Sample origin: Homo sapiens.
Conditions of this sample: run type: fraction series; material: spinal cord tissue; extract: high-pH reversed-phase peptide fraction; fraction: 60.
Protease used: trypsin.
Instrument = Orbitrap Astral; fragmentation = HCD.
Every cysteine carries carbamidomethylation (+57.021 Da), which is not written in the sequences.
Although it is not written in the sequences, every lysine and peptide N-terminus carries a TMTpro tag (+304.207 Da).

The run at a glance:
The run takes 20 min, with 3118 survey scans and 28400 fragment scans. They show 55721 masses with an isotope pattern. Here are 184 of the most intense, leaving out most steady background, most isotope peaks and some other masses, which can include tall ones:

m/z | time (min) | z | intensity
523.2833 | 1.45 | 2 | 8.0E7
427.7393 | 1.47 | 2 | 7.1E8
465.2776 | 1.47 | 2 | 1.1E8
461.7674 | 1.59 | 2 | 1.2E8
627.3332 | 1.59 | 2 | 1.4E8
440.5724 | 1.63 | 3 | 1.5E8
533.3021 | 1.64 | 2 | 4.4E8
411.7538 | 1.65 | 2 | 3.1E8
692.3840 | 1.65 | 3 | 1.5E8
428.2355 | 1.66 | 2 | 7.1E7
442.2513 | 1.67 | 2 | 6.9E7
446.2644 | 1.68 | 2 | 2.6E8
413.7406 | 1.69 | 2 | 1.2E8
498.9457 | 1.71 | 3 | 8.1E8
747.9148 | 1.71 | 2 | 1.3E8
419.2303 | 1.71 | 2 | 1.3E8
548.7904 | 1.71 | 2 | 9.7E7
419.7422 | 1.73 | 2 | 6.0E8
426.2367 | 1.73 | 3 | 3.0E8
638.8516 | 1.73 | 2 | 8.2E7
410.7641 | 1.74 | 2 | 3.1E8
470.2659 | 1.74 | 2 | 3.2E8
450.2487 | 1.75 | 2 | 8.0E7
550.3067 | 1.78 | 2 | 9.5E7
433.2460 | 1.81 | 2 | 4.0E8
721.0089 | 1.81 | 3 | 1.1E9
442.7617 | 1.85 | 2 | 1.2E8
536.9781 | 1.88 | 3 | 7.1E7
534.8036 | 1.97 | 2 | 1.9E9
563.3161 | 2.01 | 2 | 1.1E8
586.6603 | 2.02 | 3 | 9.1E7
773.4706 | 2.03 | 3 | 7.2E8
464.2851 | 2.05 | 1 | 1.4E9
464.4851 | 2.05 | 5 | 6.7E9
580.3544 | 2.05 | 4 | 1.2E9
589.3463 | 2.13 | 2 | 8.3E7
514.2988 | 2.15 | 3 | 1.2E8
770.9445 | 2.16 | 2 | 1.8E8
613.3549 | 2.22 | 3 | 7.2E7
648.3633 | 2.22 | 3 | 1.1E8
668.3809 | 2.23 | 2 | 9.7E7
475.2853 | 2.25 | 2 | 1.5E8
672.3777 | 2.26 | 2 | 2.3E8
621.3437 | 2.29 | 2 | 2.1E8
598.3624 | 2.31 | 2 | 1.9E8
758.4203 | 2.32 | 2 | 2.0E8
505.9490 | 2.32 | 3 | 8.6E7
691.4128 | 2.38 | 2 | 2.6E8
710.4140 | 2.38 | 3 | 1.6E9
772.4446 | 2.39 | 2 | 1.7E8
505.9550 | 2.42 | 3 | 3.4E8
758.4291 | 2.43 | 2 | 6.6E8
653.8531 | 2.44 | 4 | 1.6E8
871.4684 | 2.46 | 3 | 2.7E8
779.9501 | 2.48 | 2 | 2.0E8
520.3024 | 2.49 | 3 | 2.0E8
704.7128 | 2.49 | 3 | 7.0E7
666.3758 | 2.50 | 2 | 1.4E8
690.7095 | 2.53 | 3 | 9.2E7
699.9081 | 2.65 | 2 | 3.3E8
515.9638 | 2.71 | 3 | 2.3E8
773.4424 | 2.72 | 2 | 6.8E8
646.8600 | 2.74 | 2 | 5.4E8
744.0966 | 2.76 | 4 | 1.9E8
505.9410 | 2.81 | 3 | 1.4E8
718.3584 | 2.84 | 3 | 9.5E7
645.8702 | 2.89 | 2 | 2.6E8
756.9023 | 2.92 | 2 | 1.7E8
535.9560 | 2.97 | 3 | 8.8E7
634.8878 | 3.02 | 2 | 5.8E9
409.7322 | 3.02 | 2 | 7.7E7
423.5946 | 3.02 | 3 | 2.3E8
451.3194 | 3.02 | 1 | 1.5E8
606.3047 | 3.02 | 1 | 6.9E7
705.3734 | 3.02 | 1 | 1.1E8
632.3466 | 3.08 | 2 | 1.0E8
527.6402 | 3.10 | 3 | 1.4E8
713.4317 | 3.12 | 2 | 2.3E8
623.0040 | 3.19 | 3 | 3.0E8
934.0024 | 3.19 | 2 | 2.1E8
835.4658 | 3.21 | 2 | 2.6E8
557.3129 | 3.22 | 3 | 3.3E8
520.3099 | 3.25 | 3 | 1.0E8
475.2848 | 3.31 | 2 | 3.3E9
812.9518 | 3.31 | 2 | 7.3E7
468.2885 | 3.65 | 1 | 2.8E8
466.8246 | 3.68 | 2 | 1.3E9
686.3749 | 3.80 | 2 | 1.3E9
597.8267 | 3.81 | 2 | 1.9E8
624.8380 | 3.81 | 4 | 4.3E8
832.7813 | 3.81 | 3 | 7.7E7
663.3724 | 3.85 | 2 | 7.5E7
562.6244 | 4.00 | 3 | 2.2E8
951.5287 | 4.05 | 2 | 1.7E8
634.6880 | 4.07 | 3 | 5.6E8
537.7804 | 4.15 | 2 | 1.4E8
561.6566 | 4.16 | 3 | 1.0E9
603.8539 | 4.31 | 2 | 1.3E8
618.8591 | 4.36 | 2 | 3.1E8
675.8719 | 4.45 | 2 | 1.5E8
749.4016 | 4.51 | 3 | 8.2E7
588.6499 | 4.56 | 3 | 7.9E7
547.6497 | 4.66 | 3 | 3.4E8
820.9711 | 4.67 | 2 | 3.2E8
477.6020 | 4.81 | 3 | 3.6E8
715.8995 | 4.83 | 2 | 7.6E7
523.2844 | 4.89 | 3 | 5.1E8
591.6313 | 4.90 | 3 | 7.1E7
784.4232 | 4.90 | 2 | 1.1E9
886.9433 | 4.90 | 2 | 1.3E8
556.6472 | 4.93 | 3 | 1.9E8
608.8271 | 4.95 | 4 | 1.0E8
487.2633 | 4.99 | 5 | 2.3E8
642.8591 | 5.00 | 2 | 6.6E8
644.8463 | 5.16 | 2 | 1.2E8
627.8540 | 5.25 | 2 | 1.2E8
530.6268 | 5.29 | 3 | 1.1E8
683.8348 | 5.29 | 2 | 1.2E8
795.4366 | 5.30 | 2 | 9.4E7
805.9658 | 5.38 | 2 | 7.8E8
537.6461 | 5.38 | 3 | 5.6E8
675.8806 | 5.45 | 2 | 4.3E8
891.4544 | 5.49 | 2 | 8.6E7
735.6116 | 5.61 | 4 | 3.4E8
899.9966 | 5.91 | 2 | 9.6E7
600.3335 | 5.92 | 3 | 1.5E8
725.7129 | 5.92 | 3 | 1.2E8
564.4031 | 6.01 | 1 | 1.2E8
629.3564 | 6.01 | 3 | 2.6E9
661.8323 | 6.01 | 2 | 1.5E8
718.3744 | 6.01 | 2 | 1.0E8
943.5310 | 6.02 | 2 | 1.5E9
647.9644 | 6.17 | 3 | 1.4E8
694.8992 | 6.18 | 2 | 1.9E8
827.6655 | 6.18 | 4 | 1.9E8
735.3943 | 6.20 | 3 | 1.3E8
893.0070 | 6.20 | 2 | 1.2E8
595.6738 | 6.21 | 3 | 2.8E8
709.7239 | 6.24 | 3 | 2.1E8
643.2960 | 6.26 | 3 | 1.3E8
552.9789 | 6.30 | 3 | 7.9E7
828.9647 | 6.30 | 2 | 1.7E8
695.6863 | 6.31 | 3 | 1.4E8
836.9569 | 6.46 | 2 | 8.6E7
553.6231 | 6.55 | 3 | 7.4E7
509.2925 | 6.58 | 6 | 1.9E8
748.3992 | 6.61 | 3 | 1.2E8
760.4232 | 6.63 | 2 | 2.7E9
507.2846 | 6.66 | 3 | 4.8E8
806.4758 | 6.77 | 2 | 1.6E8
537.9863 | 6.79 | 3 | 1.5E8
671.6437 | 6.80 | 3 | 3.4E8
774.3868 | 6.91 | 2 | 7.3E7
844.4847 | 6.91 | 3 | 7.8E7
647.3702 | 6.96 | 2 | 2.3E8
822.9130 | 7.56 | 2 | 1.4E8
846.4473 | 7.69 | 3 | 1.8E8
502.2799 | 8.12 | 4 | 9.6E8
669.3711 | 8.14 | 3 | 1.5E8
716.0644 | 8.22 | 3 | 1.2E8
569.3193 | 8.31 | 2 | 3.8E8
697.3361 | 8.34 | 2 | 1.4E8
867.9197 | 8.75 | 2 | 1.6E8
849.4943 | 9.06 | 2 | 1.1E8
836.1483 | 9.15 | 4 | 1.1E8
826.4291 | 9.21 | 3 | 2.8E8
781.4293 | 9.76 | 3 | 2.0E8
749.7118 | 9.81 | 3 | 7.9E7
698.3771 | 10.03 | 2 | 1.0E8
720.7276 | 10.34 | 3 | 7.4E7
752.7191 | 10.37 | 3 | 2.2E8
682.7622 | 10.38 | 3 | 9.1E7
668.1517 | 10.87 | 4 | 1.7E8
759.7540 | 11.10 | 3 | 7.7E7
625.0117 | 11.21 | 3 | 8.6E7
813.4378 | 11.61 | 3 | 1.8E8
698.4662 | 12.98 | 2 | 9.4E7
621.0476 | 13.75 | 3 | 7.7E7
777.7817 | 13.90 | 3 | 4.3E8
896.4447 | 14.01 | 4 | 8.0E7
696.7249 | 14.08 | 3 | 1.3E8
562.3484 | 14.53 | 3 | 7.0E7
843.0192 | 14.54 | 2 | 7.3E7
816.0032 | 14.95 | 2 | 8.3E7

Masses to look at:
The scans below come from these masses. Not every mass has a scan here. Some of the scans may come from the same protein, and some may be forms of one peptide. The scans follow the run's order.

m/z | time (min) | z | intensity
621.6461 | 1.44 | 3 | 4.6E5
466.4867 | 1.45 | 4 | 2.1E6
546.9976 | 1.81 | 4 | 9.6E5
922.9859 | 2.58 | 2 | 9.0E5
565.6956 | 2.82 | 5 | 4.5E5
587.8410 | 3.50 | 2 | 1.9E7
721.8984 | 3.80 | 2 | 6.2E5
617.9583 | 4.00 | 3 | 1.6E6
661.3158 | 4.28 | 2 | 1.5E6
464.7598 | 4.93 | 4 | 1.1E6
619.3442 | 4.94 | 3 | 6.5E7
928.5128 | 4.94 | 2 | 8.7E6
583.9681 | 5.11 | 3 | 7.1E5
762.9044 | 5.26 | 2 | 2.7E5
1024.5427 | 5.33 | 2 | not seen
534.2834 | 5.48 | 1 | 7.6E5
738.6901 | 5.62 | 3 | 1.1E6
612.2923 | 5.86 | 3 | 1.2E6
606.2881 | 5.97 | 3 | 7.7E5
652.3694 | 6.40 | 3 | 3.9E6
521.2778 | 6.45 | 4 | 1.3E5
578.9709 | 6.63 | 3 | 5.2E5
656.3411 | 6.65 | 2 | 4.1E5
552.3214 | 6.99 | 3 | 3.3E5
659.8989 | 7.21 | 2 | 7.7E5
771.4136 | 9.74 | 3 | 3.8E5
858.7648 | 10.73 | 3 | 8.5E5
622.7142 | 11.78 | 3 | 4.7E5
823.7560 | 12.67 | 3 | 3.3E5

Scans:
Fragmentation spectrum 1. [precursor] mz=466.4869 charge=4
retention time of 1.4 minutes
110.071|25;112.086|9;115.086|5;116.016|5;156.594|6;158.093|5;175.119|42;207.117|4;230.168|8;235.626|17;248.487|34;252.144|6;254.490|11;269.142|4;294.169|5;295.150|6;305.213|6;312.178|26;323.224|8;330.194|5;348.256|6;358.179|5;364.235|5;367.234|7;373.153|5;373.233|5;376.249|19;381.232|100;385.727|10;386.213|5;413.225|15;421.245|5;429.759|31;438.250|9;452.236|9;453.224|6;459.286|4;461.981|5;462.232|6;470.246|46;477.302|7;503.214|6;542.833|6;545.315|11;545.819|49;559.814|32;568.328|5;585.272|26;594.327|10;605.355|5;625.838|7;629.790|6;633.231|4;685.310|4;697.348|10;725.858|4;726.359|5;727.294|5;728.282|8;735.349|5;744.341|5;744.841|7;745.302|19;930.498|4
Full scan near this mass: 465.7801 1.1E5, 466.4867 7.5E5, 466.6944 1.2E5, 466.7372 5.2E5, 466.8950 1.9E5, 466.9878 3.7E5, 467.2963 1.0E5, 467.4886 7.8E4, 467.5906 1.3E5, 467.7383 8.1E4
Call: ATQRPPYCDGTHR - secure
From: CDGSH iron-sulfur domain-containing protein 3, mitochondrial (CISD3, P0C7P0)
Annotation: y1+ (175.119); y2+ (312.178); y2++ (156.594); y3+ (413.225); y3++ (207.117); y4+ (470.246); y4++ (235.626); y5+ (585.272); y6+ (745.302); y6++ (373.153); y8++ (503.214); y10++ (629.790); y12++ (744.341); b1+ (376.249); b2+ (477.302); b3+ (605.355); b4++ (381.232); b5++ (429.759); b7++ (559.814); b9++ (697.348); b10++ (725.858); y1-NH3+ (158.093); y2-H2O+ (294.169); y2-NH3+ (295.150); y4-H2O+ (452.236); y4-NH3+ (453.224); y6-H2O+ (727.294); y6-NH3+ (728.282); y11-NH3++ (685.310); b2-H2O+ (459.286); b5-NH3++ (421.245); a1+ (348.256); parent-H2O++++ (461.981); parent-NH3++++ (462.232); internal TQR (386.213); internal PPYCD (633.231); imm. H (110.071); imm. R-NH3 (112.086); cleaved tag (305.213); b10++ 13C (726.359); y12++ 13C (744.841)

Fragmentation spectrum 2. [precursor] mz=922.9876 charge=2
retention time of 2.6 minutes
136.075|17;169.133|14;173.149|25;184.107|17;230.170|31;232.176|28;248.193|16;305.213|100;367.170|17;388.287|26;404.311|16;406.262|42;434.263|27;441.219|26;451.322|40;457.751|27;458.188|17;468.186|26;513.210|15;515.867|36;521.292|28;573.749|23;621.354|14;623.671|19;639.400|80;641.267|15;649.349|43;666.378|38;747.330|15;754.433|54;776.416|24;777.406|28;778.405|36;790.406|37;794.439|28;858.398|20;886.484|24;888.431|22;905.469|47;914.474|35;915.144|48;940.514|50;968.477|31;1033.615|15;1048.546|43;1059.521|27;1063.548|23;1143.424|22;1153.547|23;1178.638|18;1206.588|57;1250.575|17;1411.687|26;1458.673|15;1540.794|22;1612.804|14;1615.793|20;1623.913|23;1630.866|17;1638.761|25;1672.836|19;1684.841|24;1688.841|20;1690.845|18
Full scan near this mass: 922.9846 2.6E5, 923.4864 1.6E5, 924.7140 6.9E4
Call: ESQQQWDTSK - secure
From: Spectrin beta chain, non-erythrocytic 1 (SPTBN1, Q01082)
Annotation: y1+ (451.322); y3+ (639.400); y4+ (754.433); y5+ (940.514); b1+ (434.263); b2+ (521.292); b3+ (649.349); b4+ (777.406); b5+ (905.469); b7+ (1206.588); y7-H2O+ (1178.638); b5-NH3+ (888.431); a1+ (406.262); a3+ (621.354); parent-NH3++ (914.474); cleaved tag (305.213)

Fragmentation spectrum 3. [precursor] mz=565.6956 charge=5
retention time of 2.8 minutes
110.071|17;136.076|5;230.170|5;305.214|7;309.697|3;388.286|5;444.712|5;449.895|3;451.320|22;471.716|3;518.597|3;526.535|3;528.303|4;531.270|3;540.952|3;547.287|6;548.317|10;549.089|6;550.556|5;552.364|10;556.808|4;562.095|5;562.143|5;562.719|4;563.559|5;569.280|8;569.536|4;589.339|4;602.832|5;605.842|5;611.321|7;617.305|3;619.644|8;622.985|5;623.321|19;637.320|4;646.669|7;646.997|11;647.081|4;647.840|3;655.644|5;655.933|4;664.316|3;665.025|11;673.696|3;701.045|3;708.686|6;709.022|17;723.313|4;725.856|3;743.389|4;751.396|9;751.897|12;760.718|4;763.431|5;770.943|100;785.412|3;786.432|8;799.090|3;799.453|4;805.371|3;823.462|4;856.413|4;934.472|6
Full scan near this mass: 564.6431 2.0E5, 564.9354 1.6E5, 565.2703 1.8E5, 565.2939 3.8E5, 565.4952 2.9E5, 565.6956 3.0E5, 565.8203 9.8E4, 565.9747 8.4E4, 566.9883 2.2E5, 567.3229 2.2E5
Call: NKEDQYDHLDAADM(ox)TK picked at isotope +2 - favoured
From: Heat shock 70 kDa protein 4 (HSPA4, P34932), if the peptide is right
Annotation: y1+ (451.320); y2+ (552.364); b4++ (548.317); b7++ (751.396); b10+++ (622.985); b11+++ (646.669); b13+++ (708.686); imm. H (110.071); imm. Y (136.076); cleaved tag (305.214); b10+++ 13C (623.321); b13+++ 13C (709.022); b7++ 13C (751.897)

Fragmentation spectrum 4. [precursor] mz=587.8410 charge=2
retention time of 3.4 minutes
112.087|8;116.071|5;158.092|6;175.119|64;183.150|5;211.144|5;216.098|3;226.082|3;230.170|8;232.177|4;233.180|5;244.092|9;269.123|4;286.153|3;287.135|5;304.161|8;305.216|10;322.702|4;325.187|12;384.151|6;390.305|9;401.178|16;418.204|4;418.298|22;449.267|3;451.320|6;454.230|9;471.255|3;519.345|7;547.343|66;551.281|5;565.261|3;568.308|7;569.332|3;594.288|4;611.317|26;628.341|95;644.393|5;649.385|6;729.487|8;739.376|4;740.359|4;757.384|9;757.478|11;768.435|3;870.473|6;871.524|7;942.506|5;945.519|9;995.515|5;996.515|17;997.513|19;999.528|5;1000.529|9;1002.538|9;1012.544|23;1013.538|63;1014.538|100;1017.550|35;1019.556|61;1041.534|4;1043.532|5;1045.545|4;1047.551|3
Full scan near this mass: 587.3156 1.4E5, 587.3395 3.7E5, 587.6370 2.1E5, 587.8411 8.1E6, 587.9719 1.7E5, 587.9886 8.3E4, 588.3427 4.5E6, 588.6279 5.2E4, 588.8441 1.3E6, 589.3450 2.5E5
Call: LEPLNER - secure
From: Spectrin beta chain, non-erythrocytic 1 (SPTBN1, Q01082)
Annotation: y1+ (175.119); y2+ (304.161); y3+ (418.204); y5+ (628.341); y6+ (757.384); b1+ (418.298); b2+ (547.343); b3+ (644.393); b4+ (757.478); b5+ (871.524); y1-NH3+ (158.092); y2-H2O+ (286.153); y2-NH3+ (287.135); y3-NH3+ (401.178); y5-NH3+ (611.317); y6-H2O+ (739.376); y6-NH3+ (740.359); a1+ (390.305); a2+ (519.345); a4+ (729.487); internal PL-CO (183.150); internal PL (211.144); internal NE-CO (216.098); internal NE-H2O (226.082); internal NE (244.092); internal PLN (325.187); internal EPLN (454.230); imm. R-NH3 (112.087); cleaved tag (305.216)

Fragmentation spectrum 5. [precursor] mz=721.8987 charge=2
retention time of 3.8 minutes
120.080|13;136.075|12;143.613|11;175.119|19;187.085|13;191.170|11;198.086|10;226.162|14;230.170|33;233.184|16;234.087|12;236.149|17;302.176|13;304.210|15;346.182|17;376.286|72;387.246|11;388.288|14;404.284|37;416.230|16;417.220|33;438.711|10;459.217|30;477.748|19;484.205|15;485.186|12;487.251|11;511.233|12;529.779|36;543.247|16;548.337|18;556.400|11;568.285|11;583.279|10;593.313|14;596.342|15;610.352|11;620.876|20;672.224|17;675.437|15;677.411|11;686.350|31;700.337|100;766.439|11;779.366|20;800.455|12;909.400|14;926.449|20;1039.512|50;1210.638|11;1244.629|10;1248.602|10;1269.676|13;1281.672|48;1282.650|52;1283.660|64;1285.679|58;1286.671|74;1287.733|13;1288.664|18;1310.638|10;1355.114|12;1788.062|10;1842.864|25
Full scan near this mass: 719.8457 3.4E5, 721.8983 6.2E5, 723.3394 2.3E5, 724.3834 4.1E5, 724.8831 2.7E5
Call: VLPEGPEAGGGR - secure
From: Fibronectin type III domain-containing protein 10 (FNDC10, F2Z333)
Annotation: y1+ (175.119); y4+ (346.182); y5+ (417.220); y8+ (700.337); y11+ (1039.512); b1+ (404.284); y10-NH3+ (909.400); a1+ (376.286)

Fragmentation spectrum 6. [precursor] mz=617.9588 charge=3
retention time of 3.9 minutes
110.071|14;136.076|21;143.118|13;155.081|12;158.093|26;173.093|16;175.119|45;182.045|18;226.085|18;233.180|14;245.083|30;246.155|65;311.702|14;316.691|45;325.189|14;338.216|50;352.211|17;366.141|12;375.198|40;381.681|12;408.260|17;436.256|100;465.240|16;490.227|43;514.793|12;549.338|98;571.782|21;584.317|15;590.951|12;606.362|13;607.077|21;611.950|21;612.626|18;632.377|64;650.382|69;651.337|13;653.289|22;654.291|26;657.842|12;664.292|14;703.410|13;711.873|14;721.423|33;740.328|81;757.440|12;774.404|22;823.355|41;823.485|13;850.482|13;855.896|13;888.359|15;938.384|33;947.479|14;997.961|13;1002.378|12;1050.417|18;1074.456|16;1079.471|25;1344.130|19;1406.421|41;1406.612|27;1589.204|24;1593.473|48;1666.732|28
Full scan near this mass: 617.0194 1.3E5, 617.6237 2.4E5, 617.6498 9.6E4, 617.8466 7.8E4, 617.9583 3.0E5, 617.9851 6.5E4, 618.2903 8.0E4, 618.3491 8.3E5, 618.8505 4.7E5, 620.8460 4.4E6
Call: MLTAQDM(ox)SYDEAR picked at isotope +1 - secure
From: Spectrin beta chain, non-erythrocytic 1 (SPTBN1, Q01082)
Annotation: y1+ (175.119); y2+ (246.155); y3+ (375.198); y4+ (490.227); y5+ (653.289); y6+ (740.328); y8+ (1002.378); b1+ (436.256); b2+ (549.338); b3+ (650.382); b4+ (721.423); y1-NH3+ (158.093); y7-CH4SO+ (823.355); y8-CH4SO+ (938.384); b3-H2O+ (632.377); b4-H2O+ (703.410); b6-NH3+ (947.479); a1+ (408.260); parent-NH3+++ (611.950); internal TA-H2O (155.081); internal TA (173.093); imm. Y (136.076); y5+ 13C (654.291)

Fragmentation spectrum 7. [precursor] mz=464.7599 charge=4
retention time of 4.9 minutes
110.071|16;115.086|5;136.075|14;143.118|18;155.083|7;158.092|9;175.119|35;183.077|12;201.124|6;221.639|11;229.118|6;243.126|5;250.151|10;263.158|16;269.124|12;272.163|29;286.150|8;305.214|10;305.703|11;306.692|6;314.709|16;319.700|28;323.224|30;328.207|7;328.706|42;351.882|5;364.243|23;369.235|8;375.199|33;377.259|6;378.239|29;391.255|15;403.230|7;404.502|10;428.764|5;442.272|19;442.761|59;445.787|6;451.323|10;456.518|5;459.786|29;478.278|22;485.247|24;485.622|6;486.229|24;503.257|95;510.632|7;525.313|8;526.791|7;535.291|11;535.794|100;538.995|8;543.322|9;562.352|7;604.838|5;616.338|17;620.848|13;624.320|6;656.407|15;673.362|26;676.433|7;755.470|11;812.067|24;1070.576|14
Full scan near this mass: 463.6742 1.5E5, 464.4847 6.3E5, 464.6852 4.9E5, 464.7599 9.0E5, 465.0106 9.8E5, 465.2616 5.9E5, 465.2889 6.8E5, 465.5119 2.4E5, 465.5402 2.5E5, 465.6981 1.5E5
Call: HTLVEADIGIQAER - secure
From: Spectrin beta chain, non-erythrocytic 1 (SPTBN1, Q01082)
Annotation: y1+ (175.119); y3+ (375.199); y4+ (503.257); y5+ (616.338); y6+ (673.362); b1+ (442.272); b1++ (221.639); b2+ (543.322); b2++ (272.163); b3+ (656.407); b3++ (328.706); b4+ (755.470); b4++ (378.239); b5++ (442.761); b6++ (478.278); b7+ (1070.576); b7++ (535.794); b9++ (620.848); y1-NH3+ (158.092); y2-H2O+ (286.150); y4-H2O+ (485.247); y4-NH3+ (486.229); y4-H2O++ (243.126); b2-H2O+ (525.313); b2-H2O++ (263.158); b3-H2O++ (319.700); b4-H2O++ (369.235); b7-H2O++ (526.791); internal VE-CO (201.124); internal VE (229.118); imm. H (110.071); cleaved tag (305.214)

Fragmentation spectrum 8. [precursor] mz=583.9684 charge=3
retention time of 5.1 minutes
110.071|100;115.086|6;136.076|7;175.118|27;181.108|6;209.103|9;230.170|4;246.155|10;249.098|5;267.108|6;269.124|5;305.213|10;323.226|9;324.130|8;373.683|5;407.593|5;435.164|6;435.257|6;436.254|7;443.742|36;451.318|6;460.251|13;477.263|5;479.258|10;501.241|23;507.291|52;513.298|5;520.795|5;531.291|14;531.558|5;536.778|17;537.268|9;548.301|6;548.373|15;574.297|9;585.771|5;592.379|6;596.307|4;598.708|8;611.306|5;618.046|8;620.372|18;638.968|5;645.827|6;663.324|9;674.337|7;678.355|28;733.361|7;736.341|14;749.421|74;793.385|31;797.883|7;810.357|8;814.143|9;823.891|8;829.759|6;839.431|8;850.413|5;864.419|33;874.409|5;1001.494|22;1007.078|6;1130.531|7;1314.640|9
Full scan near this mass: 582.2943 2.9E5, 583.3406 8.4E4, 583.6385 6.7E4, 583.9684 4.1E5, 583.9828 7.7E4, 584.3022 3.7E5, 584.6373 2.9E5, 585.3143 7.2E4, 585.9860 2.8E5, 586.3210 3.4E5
Call: MAIEHADFAGVER - secure
From: T-complex protein 1 subunit beta (CCT2, P78371)
Annotation: y1+ (175.118); y4+ (460.251); y5+ (531.291); y6+ (678.355); y7+ (793.385); y8+ (864.419); y9++ (501.241); y10+ (1130.531); y12+ (1314.640); b1+ (436.254); b2+ (507.291); b3+ (620.372); b4+ (749.421); b5++ (443.742); b6++ (479.258); b7++ (536.778); b9++ (645.827); b10++ (674.337); a3+ (592.379); internal HA-CO (181.108); internal HA (209.103); internal EH-H2O (249.098); internal EH (267.108); internal HAD (324.130); imm. H (110.071); cleaved tag (305.213)

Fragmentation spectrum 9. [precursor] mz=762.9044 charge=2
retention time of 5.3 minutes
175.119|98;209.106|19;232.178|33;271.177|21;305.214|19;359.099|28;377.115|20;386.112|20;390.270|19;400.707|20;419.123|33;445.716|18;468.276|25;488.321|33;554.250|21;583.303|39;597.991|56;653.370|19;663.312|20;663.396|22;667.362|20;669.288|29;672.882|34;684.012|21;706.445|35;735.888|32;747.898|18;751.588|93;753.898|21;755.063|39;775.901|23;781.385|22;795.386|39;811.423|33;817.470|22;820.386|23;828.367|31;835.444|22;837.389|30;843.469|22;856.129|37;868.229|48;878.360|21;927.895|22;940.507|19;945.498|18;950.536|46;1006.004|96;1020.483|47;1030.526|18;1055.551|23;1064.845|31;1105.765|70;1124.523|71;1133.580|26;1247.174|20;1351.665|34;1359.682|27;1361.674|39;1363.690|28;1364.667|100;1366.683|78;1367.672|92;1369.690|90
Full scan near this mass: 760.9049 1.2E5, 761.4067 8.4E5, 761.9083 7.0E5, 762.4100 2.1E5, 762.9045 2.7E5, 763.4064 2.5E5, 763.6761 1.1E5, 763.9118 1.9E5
Call: SLNECESLLR - probable
From: Disks large homolog 5 (DLG5, Q8TDM6)
Annotation: y1+ (175.119); y4+ (488.321); y8+ (1020.483); y9+ (1133.580); b7+ (1124.523); y2-NH3+ (271.177); parent-H2O++ (753.898); cleaved tag (305.214)

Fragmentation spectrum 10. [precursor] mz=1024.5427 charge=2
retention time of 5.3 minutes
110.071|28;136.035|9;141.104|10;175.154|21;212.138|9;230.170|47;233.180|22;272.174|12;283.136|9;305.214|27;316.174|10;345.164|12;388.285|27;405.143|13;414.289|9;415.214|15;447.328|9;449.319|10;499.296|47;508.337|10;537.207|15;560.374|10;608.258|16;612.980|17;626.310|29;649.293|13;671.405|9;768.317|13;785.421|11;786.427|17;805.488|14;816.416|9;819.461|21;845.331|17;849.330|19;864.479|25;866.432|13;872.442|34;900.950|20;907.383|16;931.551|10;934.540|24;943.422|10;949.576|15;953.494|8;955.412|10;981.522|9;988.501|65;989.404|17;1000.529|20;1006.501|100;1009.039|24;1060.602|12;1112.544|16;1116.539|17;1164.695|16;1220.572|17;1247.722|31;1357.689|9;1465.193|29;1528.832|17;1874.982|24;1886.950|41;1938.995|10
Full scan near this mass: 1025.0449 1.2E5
Call: GLESQIQSDDYGK - favoured
From: Spectrin beta chain, non-erythrocytic 1 (SPTBN1, Q01082), if the peptide is right
Annotation: y2+ (508.337); y3+ (671.405); y4+ (786.427); y6+ (988.501); y7+ (1116.539); y9+ (1357.689); b5+ (819.461); b7+ (1060.602); a2+ (447.328); cleaved tag (305.214)

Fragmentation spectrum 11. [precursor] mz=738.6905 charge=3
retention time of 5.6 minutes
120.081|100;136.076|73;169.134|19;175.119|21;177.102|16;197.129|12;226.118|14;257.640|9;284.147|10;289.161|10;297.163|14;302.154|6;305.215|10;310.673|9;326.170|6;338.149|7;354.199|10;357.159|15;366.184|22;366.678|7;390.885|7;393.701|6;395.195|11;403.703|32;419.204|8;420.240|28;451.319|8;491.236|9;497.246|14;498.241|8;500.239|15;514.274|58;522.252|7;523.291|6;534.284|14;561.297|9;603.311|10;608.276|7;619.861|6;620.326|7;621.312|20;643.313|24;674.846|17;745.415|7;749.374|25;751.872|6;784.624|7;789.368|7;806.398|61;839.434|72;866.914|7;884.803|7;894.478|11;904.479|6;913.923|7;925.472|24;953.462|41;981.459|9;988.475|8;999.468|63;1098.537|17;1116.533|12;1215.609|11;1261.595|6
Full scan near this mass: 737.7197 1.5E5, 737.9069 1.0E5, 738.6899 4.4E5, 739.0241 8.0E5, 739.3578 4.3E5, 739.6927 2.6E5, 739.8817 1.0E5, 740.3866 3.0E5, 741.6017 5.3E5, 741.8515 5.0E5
Call: DNSQGFYVCPVEPQNR - secure
From: Phosphoserine aminotransferase (PSAT1, Q9Y617)
Annotation: y1+ (175.119); y2+ (289.161); y4+ (514.274); y4++ (257.640); y5+ (643.313); y7+ (839.434); y8+ (999.468); y8++ (500.239); y9+ (1098.537); y10+ (1261.595); b1+ (420.240); b2+ (534.284); b3+ (621.312); b4+ (749.374); b5+ (806.398); b6+ (953.462); b7+ (1116.533); b8+ (1215.609); y4-NH3+ (497.246); y8-H2O+ (981.459); y8-H2O++ (491.236); b3-H2O+ (603.311); b5-NH3+ (789.368); a6+ (925.472); internal PV-CO (169.134); internal PV (197.129); internal PQ (226.118); internal PVE (326.170); internal VCP (357.159); imm. F (120.081); imm. Y (136.076); cleaved tag (305.215)

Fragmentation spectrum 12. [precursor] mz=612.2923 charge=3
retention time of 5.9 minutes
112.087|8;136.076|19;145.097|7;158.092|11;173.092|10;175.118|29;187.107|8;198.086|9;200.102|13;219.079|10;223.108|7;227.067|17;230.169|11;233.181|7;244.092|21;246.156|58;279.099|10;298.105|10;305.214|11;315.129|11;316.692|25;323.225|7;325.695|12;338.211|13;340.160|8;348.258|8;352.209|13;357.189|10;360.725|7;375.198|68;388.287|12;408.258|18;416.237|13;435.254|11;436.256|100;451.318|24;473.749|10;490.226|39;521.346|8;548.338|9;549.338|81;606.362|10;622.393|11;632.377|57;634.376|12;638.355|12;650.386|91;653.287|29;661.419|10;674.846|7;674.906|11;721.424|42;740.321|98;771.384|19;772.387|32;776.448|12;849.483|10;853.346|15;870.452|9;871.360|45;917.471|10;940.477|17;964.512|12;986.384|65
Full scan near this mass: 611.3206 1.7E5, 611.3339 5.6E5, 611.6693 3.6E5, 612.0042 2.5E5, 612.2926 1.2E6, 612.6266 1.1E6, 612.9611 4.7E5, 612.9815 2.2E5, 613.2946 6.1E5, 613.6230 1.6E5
Call: MLTAQDMSYDEAR - secure
From: Spectrin beta chain, non-erythrocytic 1 (SPTBN1, Q01082)
Annotation: y1+ (175.118); y2+ (246.156); y3+ (375.198); y4+ (490.226); y5+ (653.287); y6+ (740.321); y7+ (871.360); y8+ (986.384); b1+ (436.256); b2+ (549.338); b3+ (650.386); b4+ (721.424); b5+ (849.483); b6+ (964.512); y1-NH3+ (158.092); y3-H2O+ (357.189); y7-H2O+ (853.346); b3-H2O+ (632.377); a1+ (408.258); a2+ (521.346); a3+ (622.393); internal TA-CO (145.097); internal TA (173.092); internal AQ (200.102); internal MS (219.079); internal QD (244.092); internal YD (279.099); internal AQD (315.129); imm. R-NH3 (112.087); imm. Y (136.076); cleaved tag (305.214)

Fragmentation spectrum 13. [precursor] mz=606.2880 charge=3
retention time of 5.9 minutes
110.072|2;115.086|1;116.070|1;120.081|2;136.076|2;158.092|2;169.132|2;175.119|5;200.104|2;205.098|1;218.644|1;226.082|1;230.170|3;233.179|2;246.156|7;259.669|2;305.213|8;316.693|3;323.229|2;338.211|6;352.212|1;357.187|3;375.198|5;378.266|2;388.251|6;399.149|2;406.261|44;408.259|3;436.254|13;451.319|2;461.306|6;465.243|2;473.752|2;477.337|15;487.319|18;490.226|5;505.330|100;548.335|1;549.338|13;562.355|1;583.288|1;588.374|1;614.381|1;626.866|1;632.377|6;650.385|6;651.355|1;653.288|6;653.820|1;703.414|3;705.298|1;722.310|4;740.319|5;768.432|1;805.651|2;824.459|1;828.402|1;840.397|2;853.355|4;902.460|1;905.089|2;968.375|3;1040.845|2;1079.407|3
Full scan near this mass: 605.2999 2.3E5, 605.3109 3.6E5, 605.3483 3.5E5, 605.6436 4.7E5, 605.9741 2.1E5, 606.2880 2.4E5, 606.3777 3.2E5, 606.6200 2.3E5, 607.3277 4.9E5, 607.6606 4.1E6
Against scan 12, this peptide measures about 18.01 Da lighter. Shared peaks include scan 12's b2+, b3+, y1+, y2+, y3+, y4+, y5+ and y6+. Moved by the same mass: scan 12's y8+ to 968.375.
Call: MLTAQD(-h2o)MSYDEAR - favoured / MLT(-h2o)AQDMSYDEAR - outside chance
Same sequence; the site is what is uncertain.
From: Spectrin beta chain, non-erythrocytic 1 (SPTBN1, Q01082)
Annotation for the leading candidate: y1+ (175.119); y2+ (246.156); y3+ (375.198); y4+ (490.226); y5+ (653.288); y6+ (740.319); y8+ (968.375); b1+ (436.254); b2+ (549.338); b3+ (650.385); y1-NH3+ (158.092); y3-H2O+ (357.187); y6-H2O+ (722.310); y7-H2O+ (853.355); y9-NH3+ (1079.407); b3-H2O+ (632.377); b4-H2O+ (703.414); a1+ (408.259); imm. Y (136.076); cleaved tag (305.213)

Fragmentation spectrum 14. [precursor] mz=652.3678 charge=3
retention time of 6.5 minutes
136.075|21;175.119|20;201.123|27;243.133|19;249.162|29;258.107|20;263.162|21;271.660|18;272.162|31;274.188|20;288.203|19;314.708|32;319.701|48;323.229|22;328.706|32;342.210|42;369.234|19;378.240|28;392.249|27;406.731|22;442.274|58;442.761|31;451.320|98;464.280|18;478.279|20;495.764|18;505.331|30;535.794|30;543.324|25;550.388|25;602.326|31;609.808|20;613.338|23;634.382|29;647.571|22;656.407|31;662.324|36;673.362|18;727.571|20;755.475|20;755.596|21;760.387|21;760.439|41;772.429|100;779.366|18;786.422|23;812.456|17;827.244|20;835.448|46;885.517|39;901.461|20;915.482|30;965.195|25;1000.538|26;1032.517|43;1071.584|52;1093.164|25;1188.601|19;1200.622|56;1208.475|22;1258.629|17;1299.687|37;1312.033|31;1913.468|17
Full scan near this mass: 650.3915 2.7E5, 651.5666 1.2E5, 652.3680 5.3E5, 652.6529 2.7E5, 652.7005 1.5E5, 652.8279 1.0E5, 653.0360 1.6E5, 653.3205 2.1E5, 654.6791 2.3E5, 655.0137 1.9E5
Relative to scan 7, this peptide measures about 99.07 Da heavier. The peaks in common include that scan's b2++, b3+, b3++, b4+, b4++, b5++, b6++ and b7++. Moved by the same mass: scan 7's y1+ to 274.188 (y2+ here), y4+ to 602.326 (y5+ here), y6+ to 772.429 (y7+ here).
Call: HTLVEADIGIQAERV - secure
From: Spectrin beta chain, non-erythrocytic 1 (SPTBN1, Q01082)
Annotation: y2+ (274.188); y5+ (602.326); y7+ (772.429); y8+ (885.517); y9+ (1000.538); y10+ (1071.584); y11+ (1200.622); y12+ (1299.687); b1+ (442.274); b2+ (543.324); b2++ (272.162); b3+ (656.407); b3++ (328.706); b4+ (755.475); b4++ (378.240); b5++ (442.761); b6++ (478.279); b7++ (535.794); b2-H2O++ (263.162); b3-H2O++ (319.701); b4-H2O++ (369.234)

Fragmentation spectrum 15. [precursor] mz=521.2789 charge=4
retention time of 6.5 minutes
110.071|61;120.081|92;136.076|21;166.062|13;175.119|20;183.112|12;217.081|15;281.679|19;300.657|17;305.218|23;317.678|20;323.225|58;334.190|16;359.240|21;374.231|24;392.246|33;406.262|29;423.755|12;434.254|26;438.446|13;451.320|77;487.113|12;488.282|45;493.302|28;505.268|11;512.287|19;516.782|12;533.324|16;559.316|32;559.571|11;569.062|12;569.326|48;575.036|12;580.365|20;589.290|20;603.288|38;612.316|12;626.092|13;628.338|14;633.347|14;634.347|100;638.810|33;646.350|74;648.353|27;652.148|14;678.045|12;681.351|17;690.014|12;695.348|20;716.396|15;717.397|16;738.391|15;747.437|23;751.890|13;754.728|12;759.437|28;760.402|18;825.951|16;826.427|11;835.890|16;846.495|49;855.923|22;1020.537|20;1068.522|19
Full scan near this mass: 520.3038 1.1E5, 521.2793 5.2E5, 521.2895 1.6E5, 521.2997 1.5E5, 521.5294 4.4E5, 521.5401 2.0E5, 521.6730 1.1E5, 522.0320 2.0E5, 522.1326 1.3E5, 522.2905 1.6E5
Call: SQNIVTDSSSLSAEAIR - secure
From: Spectrin beta chain, non-erythrocytic 1 (SPTBN1, Q01082)
Annotation: y1+ (175.119); y3+ (359.240); y4+ (488.282); y5+ (559.316); y6+ (646.350); y7+ (759.437); y10+ (1020.537); b1+ (392.246); b3+ (634.347); b4+ (747.437); b5+ (846.495); y6-H2O+ (628.338); parent-H2O++++ (516.782)

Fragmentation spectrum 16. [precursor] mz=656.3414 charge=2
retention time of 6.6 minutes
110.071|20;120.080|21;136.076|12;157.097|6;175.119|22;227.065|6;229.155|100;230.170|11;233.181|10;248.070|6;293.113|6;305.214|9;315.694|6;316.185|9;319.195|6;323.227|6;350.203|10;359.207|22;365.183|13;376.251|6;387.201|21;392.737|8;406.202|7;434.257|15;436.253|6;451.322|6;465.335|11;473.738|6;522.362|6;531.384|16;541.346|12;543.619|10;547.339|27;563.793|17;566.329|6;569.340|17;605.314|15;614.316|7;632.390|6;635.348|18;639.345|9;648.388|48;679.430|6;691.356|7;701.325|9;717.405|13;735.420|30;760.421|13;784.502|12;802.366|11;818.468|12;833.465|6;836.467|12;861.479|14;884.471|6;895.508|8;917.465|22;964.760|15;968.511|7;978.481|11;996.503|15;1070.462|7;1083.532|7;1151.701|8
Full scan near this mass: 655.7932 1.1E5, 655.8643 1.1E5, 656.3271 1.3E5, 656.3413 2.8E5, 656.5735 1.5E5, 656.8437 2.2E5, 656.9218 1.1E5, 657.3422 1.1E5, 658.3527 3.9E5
Call: ELTSTCSPI - secure
From: Heat shock 70 kDa protein 4 (HSPA4, P34932)
Annotation: y2+ (229.155); y3+ (316.185); b1+ (434.257); b2+ (547.339); b3+ (648.388); b4+ (735.420); b5+ (836.467); b6+ (996.503); b7+ (1083.532); b4-H2O+ (717.405); b6-H2O+ (978.481); cleaved tag (305.214)

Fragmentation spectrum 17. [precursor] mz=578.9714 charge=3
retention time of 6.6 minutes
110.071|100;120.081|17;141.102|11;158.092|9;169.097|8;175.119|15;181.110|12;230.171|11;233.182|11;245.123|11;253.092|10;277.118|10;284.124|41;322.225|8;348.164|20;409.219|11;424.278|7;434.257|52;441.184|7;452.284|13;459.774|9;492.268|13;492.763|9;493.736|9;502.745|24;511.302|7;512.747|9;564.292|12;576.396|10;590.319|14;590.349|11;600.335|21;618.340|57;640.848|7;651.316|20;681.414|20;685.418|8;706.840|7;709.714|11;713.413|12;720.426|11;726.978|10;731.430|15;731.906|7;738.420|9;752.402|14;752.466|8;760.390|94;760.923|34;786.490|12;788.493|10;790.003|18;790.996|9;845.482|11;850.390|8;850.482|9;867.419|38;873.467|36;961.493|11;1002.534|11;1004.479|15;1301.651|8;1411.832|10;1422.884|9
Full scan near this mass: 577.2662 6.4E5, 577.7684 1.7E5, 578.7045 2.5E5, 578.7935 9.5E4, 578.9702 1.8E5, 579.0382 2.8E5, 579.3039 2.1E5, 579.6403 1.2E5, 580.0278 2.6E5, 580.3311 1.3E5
Call: EPSLHDLTEFSR - secure
From: Fibroblast growth factor 13 (FGF13, Q92913)
Annotation: y1+ (175.119); y3+ (409.219); y6+ (752.402); y7+ (867.419); y8+ (1004.479); y8++ (502.745); y11+ (1301.651); b1+ (434.257); b3+ (618.340); b4+ (731.430); y1-NH3+ (158.092); y2-NH3+ (245.123); y7-NH3+ (850.390); y8-H2O++ (493.736); b3-H2O+ (600.335); b4-H2O+ (713.413); b5-H2O+ (850.482); b8-H2O++ (590.319); a3+ (590.349); internal HD (253.092); internal EF (277.118); imm. H (110.071); imm. F (120.081)

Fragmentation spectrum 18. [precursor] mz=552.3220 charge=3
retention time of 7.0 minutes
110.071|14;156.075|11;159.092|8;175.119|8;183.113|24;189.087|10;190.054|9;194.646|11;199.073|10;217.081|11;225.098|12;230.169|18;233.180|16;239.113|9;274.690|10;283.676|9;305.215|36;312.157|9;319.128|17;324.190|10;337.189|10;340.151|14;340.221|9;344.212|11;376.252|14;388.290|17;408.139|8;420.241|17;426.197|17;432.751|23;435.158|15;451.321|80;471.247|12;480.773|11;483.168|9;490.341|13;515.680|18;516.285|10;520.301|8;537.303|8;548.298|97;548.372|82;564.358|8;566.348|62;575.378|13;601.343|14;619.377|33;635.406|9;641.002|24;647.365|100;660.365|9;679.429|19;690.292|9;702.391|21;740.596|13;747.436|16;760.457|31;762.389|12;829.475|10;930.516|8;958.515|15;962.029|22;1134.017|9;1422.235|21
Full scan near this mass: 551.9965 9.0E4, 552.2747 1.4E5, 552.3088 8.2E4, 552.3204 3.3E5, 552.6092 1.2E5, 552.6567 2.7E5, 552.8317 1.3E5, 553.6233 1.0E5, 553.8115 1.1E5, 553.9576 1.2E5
Call: DQVISELDK - secure
From: Disks large homolog 5 (DLG5, Q8TDM6)
Annotation: y1+ (451.321); y2+ (566.348); y2++ (283.676); y3+ (679.429); y3++ (340.221); b1+ (420.241); b2+ (548.298); b3+ (647.365); b4+ (760.457); b5-H2O+ (829.475); b6-H2O+ (958.515); a2+ (520.301); a3+ (619.377); cleaved tag (305.215)

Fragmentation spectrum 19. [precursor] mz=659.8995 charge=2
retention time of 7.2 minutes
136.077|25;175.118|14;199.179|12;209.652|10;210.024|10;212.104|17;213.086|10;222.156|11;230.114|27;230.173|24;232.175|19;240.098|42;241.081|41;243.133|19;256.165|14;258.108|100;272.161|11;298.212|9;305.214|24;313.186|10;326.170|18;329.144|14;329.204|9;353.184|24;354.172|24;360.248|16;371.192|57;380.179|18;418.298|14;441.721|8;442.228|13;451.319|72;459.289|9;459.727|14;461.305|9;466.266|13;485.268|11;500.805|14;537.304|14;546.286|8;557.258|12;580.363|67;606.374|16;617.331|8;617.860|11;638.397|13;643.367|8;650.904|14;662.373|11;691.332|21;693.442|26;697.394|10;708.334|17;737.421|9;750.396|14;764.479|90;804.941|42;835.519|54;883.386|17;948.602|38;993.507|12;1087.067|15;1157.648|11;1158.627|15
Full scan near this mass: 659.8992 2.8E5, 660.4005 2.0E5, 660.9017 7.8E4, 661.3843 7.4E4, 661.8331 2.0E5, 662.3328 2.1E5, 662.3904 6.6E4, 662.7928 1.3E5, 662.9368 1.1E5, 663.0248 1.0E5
Call: none found

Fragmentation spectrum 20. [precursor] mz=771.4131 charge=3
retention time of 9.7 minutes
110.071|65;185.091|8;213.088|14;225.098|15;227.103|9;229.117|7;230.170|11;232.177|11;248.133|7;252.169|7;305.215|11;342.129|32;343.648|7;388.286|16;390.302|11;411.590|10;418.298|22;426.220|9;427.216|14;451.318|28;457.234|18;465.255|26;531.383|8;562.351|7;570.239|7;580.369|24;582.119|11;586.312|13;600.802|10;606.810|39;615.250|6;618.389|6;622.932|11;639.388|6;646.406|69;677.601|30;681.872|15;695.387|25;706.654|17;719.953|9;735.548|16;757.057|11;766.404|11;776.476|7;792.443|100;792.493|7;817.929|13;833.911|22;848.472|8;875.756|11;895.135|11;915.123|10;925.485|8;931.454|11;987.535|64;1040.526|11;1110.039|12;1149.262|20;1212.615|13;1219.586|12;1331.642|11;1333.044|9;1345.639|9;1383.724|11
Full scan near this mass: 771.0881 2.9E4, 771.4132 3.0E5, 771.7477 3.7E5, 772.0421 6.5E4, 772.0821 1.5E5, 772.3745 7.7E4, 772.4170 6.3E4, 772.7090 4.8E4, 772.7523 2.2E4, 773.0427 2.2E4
Call: LLDPEDIS(-h2o)VDHPDEK - uncertain / LLDPEDISVD(-h2o)HPDEK - outside chance
Same sequence; the site is what is uncertain.
From: Spectrin beta chain, non-erythrocytic 1 (SPTBN1, Q01082)
Annotation for the leading candidate: y1+ (451.318); y2+ (580.369); y3+ (695.387); y4+ (792.443); y5++ (465.255); y8+ (1212.615); y8++ (606.810); y12++ (833.911); b1+ (418.298); b2+ (531.383); b3+ (646.406); b6+ (987.535); b10+ (1383.724); b14++ (931.454); y2-H2O+ (562.351); a1+ (390.302); internal DP-CO (185.091); internal DP (213.088); internal PE (227.103); internal LD (229.117); internal DPE (342.129); imm. H (110.071); cleaved tag (305.215)

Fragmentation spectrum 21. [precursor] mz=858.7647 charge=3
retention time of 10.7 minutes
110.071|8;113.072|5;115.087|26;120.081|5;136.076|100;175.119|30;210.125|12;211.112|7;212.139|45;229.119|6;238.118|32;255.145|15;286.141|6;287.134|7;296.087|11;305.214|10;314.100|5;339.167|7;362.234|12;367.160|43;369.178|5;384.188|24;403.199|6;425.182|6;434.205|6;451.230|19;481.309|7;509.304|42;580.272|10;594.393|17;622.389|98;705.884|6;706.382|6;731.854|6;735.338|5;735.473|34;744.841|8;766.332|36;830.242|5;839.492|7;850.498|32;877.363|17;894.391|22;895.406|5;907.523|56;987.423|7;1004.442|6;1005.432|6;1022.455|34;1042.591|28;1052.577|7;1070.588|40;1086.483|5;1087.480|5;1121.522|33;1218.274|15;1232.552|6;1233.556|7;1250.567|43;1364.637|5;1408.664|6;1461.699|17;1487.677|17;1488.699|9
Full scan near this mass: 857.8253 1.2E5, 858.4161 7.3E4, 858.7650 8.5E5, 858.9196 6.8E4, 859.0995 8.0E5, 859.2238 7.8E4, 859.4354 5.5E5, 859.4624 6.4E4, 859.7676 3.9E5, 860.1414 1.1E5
Call: GFLIDGYPREVQQGEEFER picked at isotope +1 - probable
From: Adenylate kinase isoenzyme 1 (AK1, P00568)
Annotation: y1+ (175.119); y3+ (451.230); y4+ (580.272); y6+ (766.332); y7+ (894.391); y8+ (1022.455); y9+ (1121.522); y10+ (1250.567); b1+ (362.234); b2+ (509.304); b3+ (622.389); b4+ (735.473); b5+ (850.498); b6+ (907.523); b7+ (1070.588); y2-NH3+ (287.134); y3-NH3+ (434.205); y7-NH3+ (877.363); y8-H2O+ (1004.442); y8-NH3+ (1005.432); y10-H2O+ (1232.552); b7-H2O+ (1052.577); a2+ (481.309); a3+ (594.393); a7+ (1042.591); internal ID (229.119); internal IDG (286.141); imm. F (120.081); imm. Y (136.076); cleaved tag (305.214); y10-H2O+ 13C (1233.556)

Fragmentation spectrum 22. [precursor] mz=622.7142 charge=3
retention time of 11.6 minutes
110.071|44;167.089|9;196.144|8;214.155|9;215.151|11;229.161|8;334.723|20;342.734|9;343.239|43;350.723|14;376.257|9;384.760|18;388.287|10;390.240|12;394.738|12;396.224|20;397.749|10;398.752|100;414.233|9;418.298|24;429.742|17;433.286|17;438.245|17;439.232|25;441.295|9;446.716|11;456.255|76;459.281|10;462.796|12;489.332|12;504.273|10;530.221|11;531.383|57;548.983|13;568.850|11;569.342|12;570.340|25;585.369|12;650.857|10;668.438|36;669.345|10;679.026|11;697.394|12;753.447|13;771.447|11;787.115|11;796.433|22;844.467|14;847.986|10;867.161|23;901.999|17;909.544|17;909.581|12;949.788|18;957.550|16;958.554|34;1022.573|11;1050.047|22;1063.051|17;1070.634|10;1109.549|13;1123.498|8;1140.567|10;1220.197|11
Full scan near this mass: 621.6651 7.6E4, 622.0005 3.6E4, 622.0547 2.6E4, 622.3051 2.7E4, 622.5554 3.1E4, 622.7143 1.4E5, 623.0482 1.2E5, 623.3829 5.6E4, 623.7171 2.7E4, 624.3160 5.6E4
Call: LLHQLIFQIPPSR - secure
From: Acidic fibroblast growth factor intracellular-binding protein (FIBP, O43427)
Annotation: y4+ (456.255); y5+ (569.342); y6+ (697.394); y7+ (844.467); y8+ (957.550); y9+ (1070.634); b1+ (418.298); b2+ (531.383); b3+ (668.438); b3++ (334.723); b4++ (398.752); b5+ (909.581); b7++ (585.369); y4-H2O+ (438.245); y4-NH3+ (439.232); b4-NH3++ (390.240); imm. H (110.071)

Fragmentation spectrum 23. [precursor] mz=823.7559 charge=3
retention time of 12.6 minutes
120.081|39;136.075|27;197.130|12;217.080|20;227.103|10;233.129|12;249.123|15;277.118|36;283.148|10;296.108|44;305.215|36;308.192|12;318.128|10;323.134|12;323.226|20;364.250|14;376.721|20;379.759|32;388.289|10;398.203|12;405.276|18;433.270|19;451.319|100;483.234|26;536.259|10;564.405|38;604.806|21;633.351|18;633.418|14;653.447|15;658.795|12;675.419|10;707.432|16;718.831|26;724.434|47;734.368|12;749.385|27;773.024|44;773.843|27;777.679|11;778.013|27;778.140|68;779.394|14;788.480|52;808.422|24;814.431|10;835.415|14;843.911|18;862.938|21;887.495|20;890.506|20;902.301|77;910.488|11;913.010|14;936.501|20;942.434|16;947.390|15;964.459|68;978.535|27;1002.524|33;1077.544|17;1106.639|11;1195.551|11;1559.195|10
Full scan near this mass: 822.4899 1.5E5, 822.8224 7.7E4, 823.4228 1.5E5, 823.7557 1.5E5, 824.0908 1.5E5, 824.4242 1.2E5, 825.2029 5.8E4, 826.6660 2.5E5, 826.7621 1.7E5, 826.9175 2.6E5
Call: QAEDSELFELDYCLK picked at isotope +1 - secure
From: Insulin receptor (INSR, P06213)
Annotation: y1+ (451.319); y2+ (564.405); y3+ (724.434); y4+ (887.495); y5+ (1002.524); b1+ (433.270); b3+ (633.351); b5+ (835.415); b6+ (964.459); b7+ (1077.544); y10-H2O++ (808.422); a1+ (405.276); imm. F (120.081); imm. Y (136.075); cleaved tag (305.215)

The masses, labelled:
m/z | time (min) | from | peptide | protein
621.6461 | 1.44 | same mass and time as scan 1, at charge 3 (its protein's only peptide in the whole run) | ATQRPPYCDGTHR | CISD3 (rests on one peptide)
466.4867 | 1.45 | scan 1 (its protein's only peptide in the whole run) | ATQRPPYCDGTHR | CISD3 (rests on one peptide)
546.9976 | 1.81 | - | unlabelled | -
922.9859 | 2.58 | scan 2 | ESQQQWDTSK | SPTBN1
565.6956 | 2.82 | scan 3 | NKEDQYDHLDAADM(ox)TK picked at isotope +2 (uncertain) | HSPA4, if the peptide is right
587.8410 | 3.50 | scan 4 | LEPLNER | SPTBN1
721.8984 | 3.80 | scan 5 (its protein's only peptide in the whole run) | VLPEGPEAGGGR | FNDC10 (rests on one peptide)
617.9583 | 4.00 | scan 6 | MLTAQDM(ox)SYDEAR picked at isotope +1 | SPTBN1
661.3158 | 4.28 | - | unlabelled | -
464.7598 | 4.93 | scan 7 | HTLVEADIGIQAER | SPTBN1
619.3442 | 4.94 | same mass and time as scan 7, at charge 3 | HTLVEADIGIQAER | SPTBN1
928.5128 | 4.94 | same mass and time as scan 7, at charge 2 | HTLVEADIGIQAER | SPTBN1
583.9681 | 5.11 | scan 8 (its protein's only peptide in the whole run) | MAIEHADFAGVER | CCT2 (rests on one peptide)
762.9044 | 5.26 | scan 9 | SLNECESLLR | DLG5
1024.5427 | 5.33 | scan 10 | GLESQIQSDDYGK (uncertain) | SPTBN1, if the peptide is right
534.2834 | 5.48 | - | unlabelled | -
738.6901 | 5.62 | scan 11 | DNSQGFYVCPVEPQNR | PSAT1
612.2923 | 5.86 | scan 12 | MLTAQDMSYDEAR | SPTBN1
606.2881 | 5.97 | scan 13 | MLTAQD(-h2o)MSYDEAR (site uncertain) | SPTBN1
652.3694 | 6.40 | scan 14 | HTLVEADIGIQAERV | SPTBN1
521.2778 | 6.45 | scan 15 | SQNIVTDSSSLSAEAIR | SPTBN1
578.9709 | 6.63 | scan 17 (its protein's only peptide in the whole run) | EPSLHDLTEFSR | FGF13 (rests on one peptide)
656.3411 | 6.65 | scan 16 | ELTSTCSPI | HSPA4
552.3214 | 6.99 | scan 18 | DQVISELDK | DLG5
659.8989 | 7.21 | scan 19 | unlabelled | -
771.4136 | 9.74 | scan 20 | LLDPEDIS(-h2o)VDHPDEK (site uncertain) | SPTBN1
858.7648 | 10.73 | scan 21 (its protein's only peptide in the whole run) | GFLIDGYPREVQQGEEFER picked at isotope +1 | AK1 (rests on one peptide)
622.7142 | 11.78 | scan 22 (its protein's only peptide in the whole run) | LLHQLIFQIPPSR | FIBP (rests on one peptide)
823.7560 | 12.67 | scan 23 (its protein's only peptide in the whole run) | QAEDSELFELDYCLK picked at isotope +1 | INSR (rests on one peptide)

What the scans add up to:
- Scans 2, 4, 6, 7, 12, 13, 14, 15 and 20: 7 peptides of Spectrin beta chain, non-erythrocytic 1 (SPTBN1, Q01082). These scans cover residues 250-264, 570-584, 1295-1307, 1471-1477, 1548-1564 and 2114-2123 of its 2364 residues. Scan 10 may belong here too.
- Scans 9 and 18: 2 peptides of Disks large homolog 5 (DLG5, Q8TDM6). These scans cover residues 440-448 and 773-782 of its 1919 residues.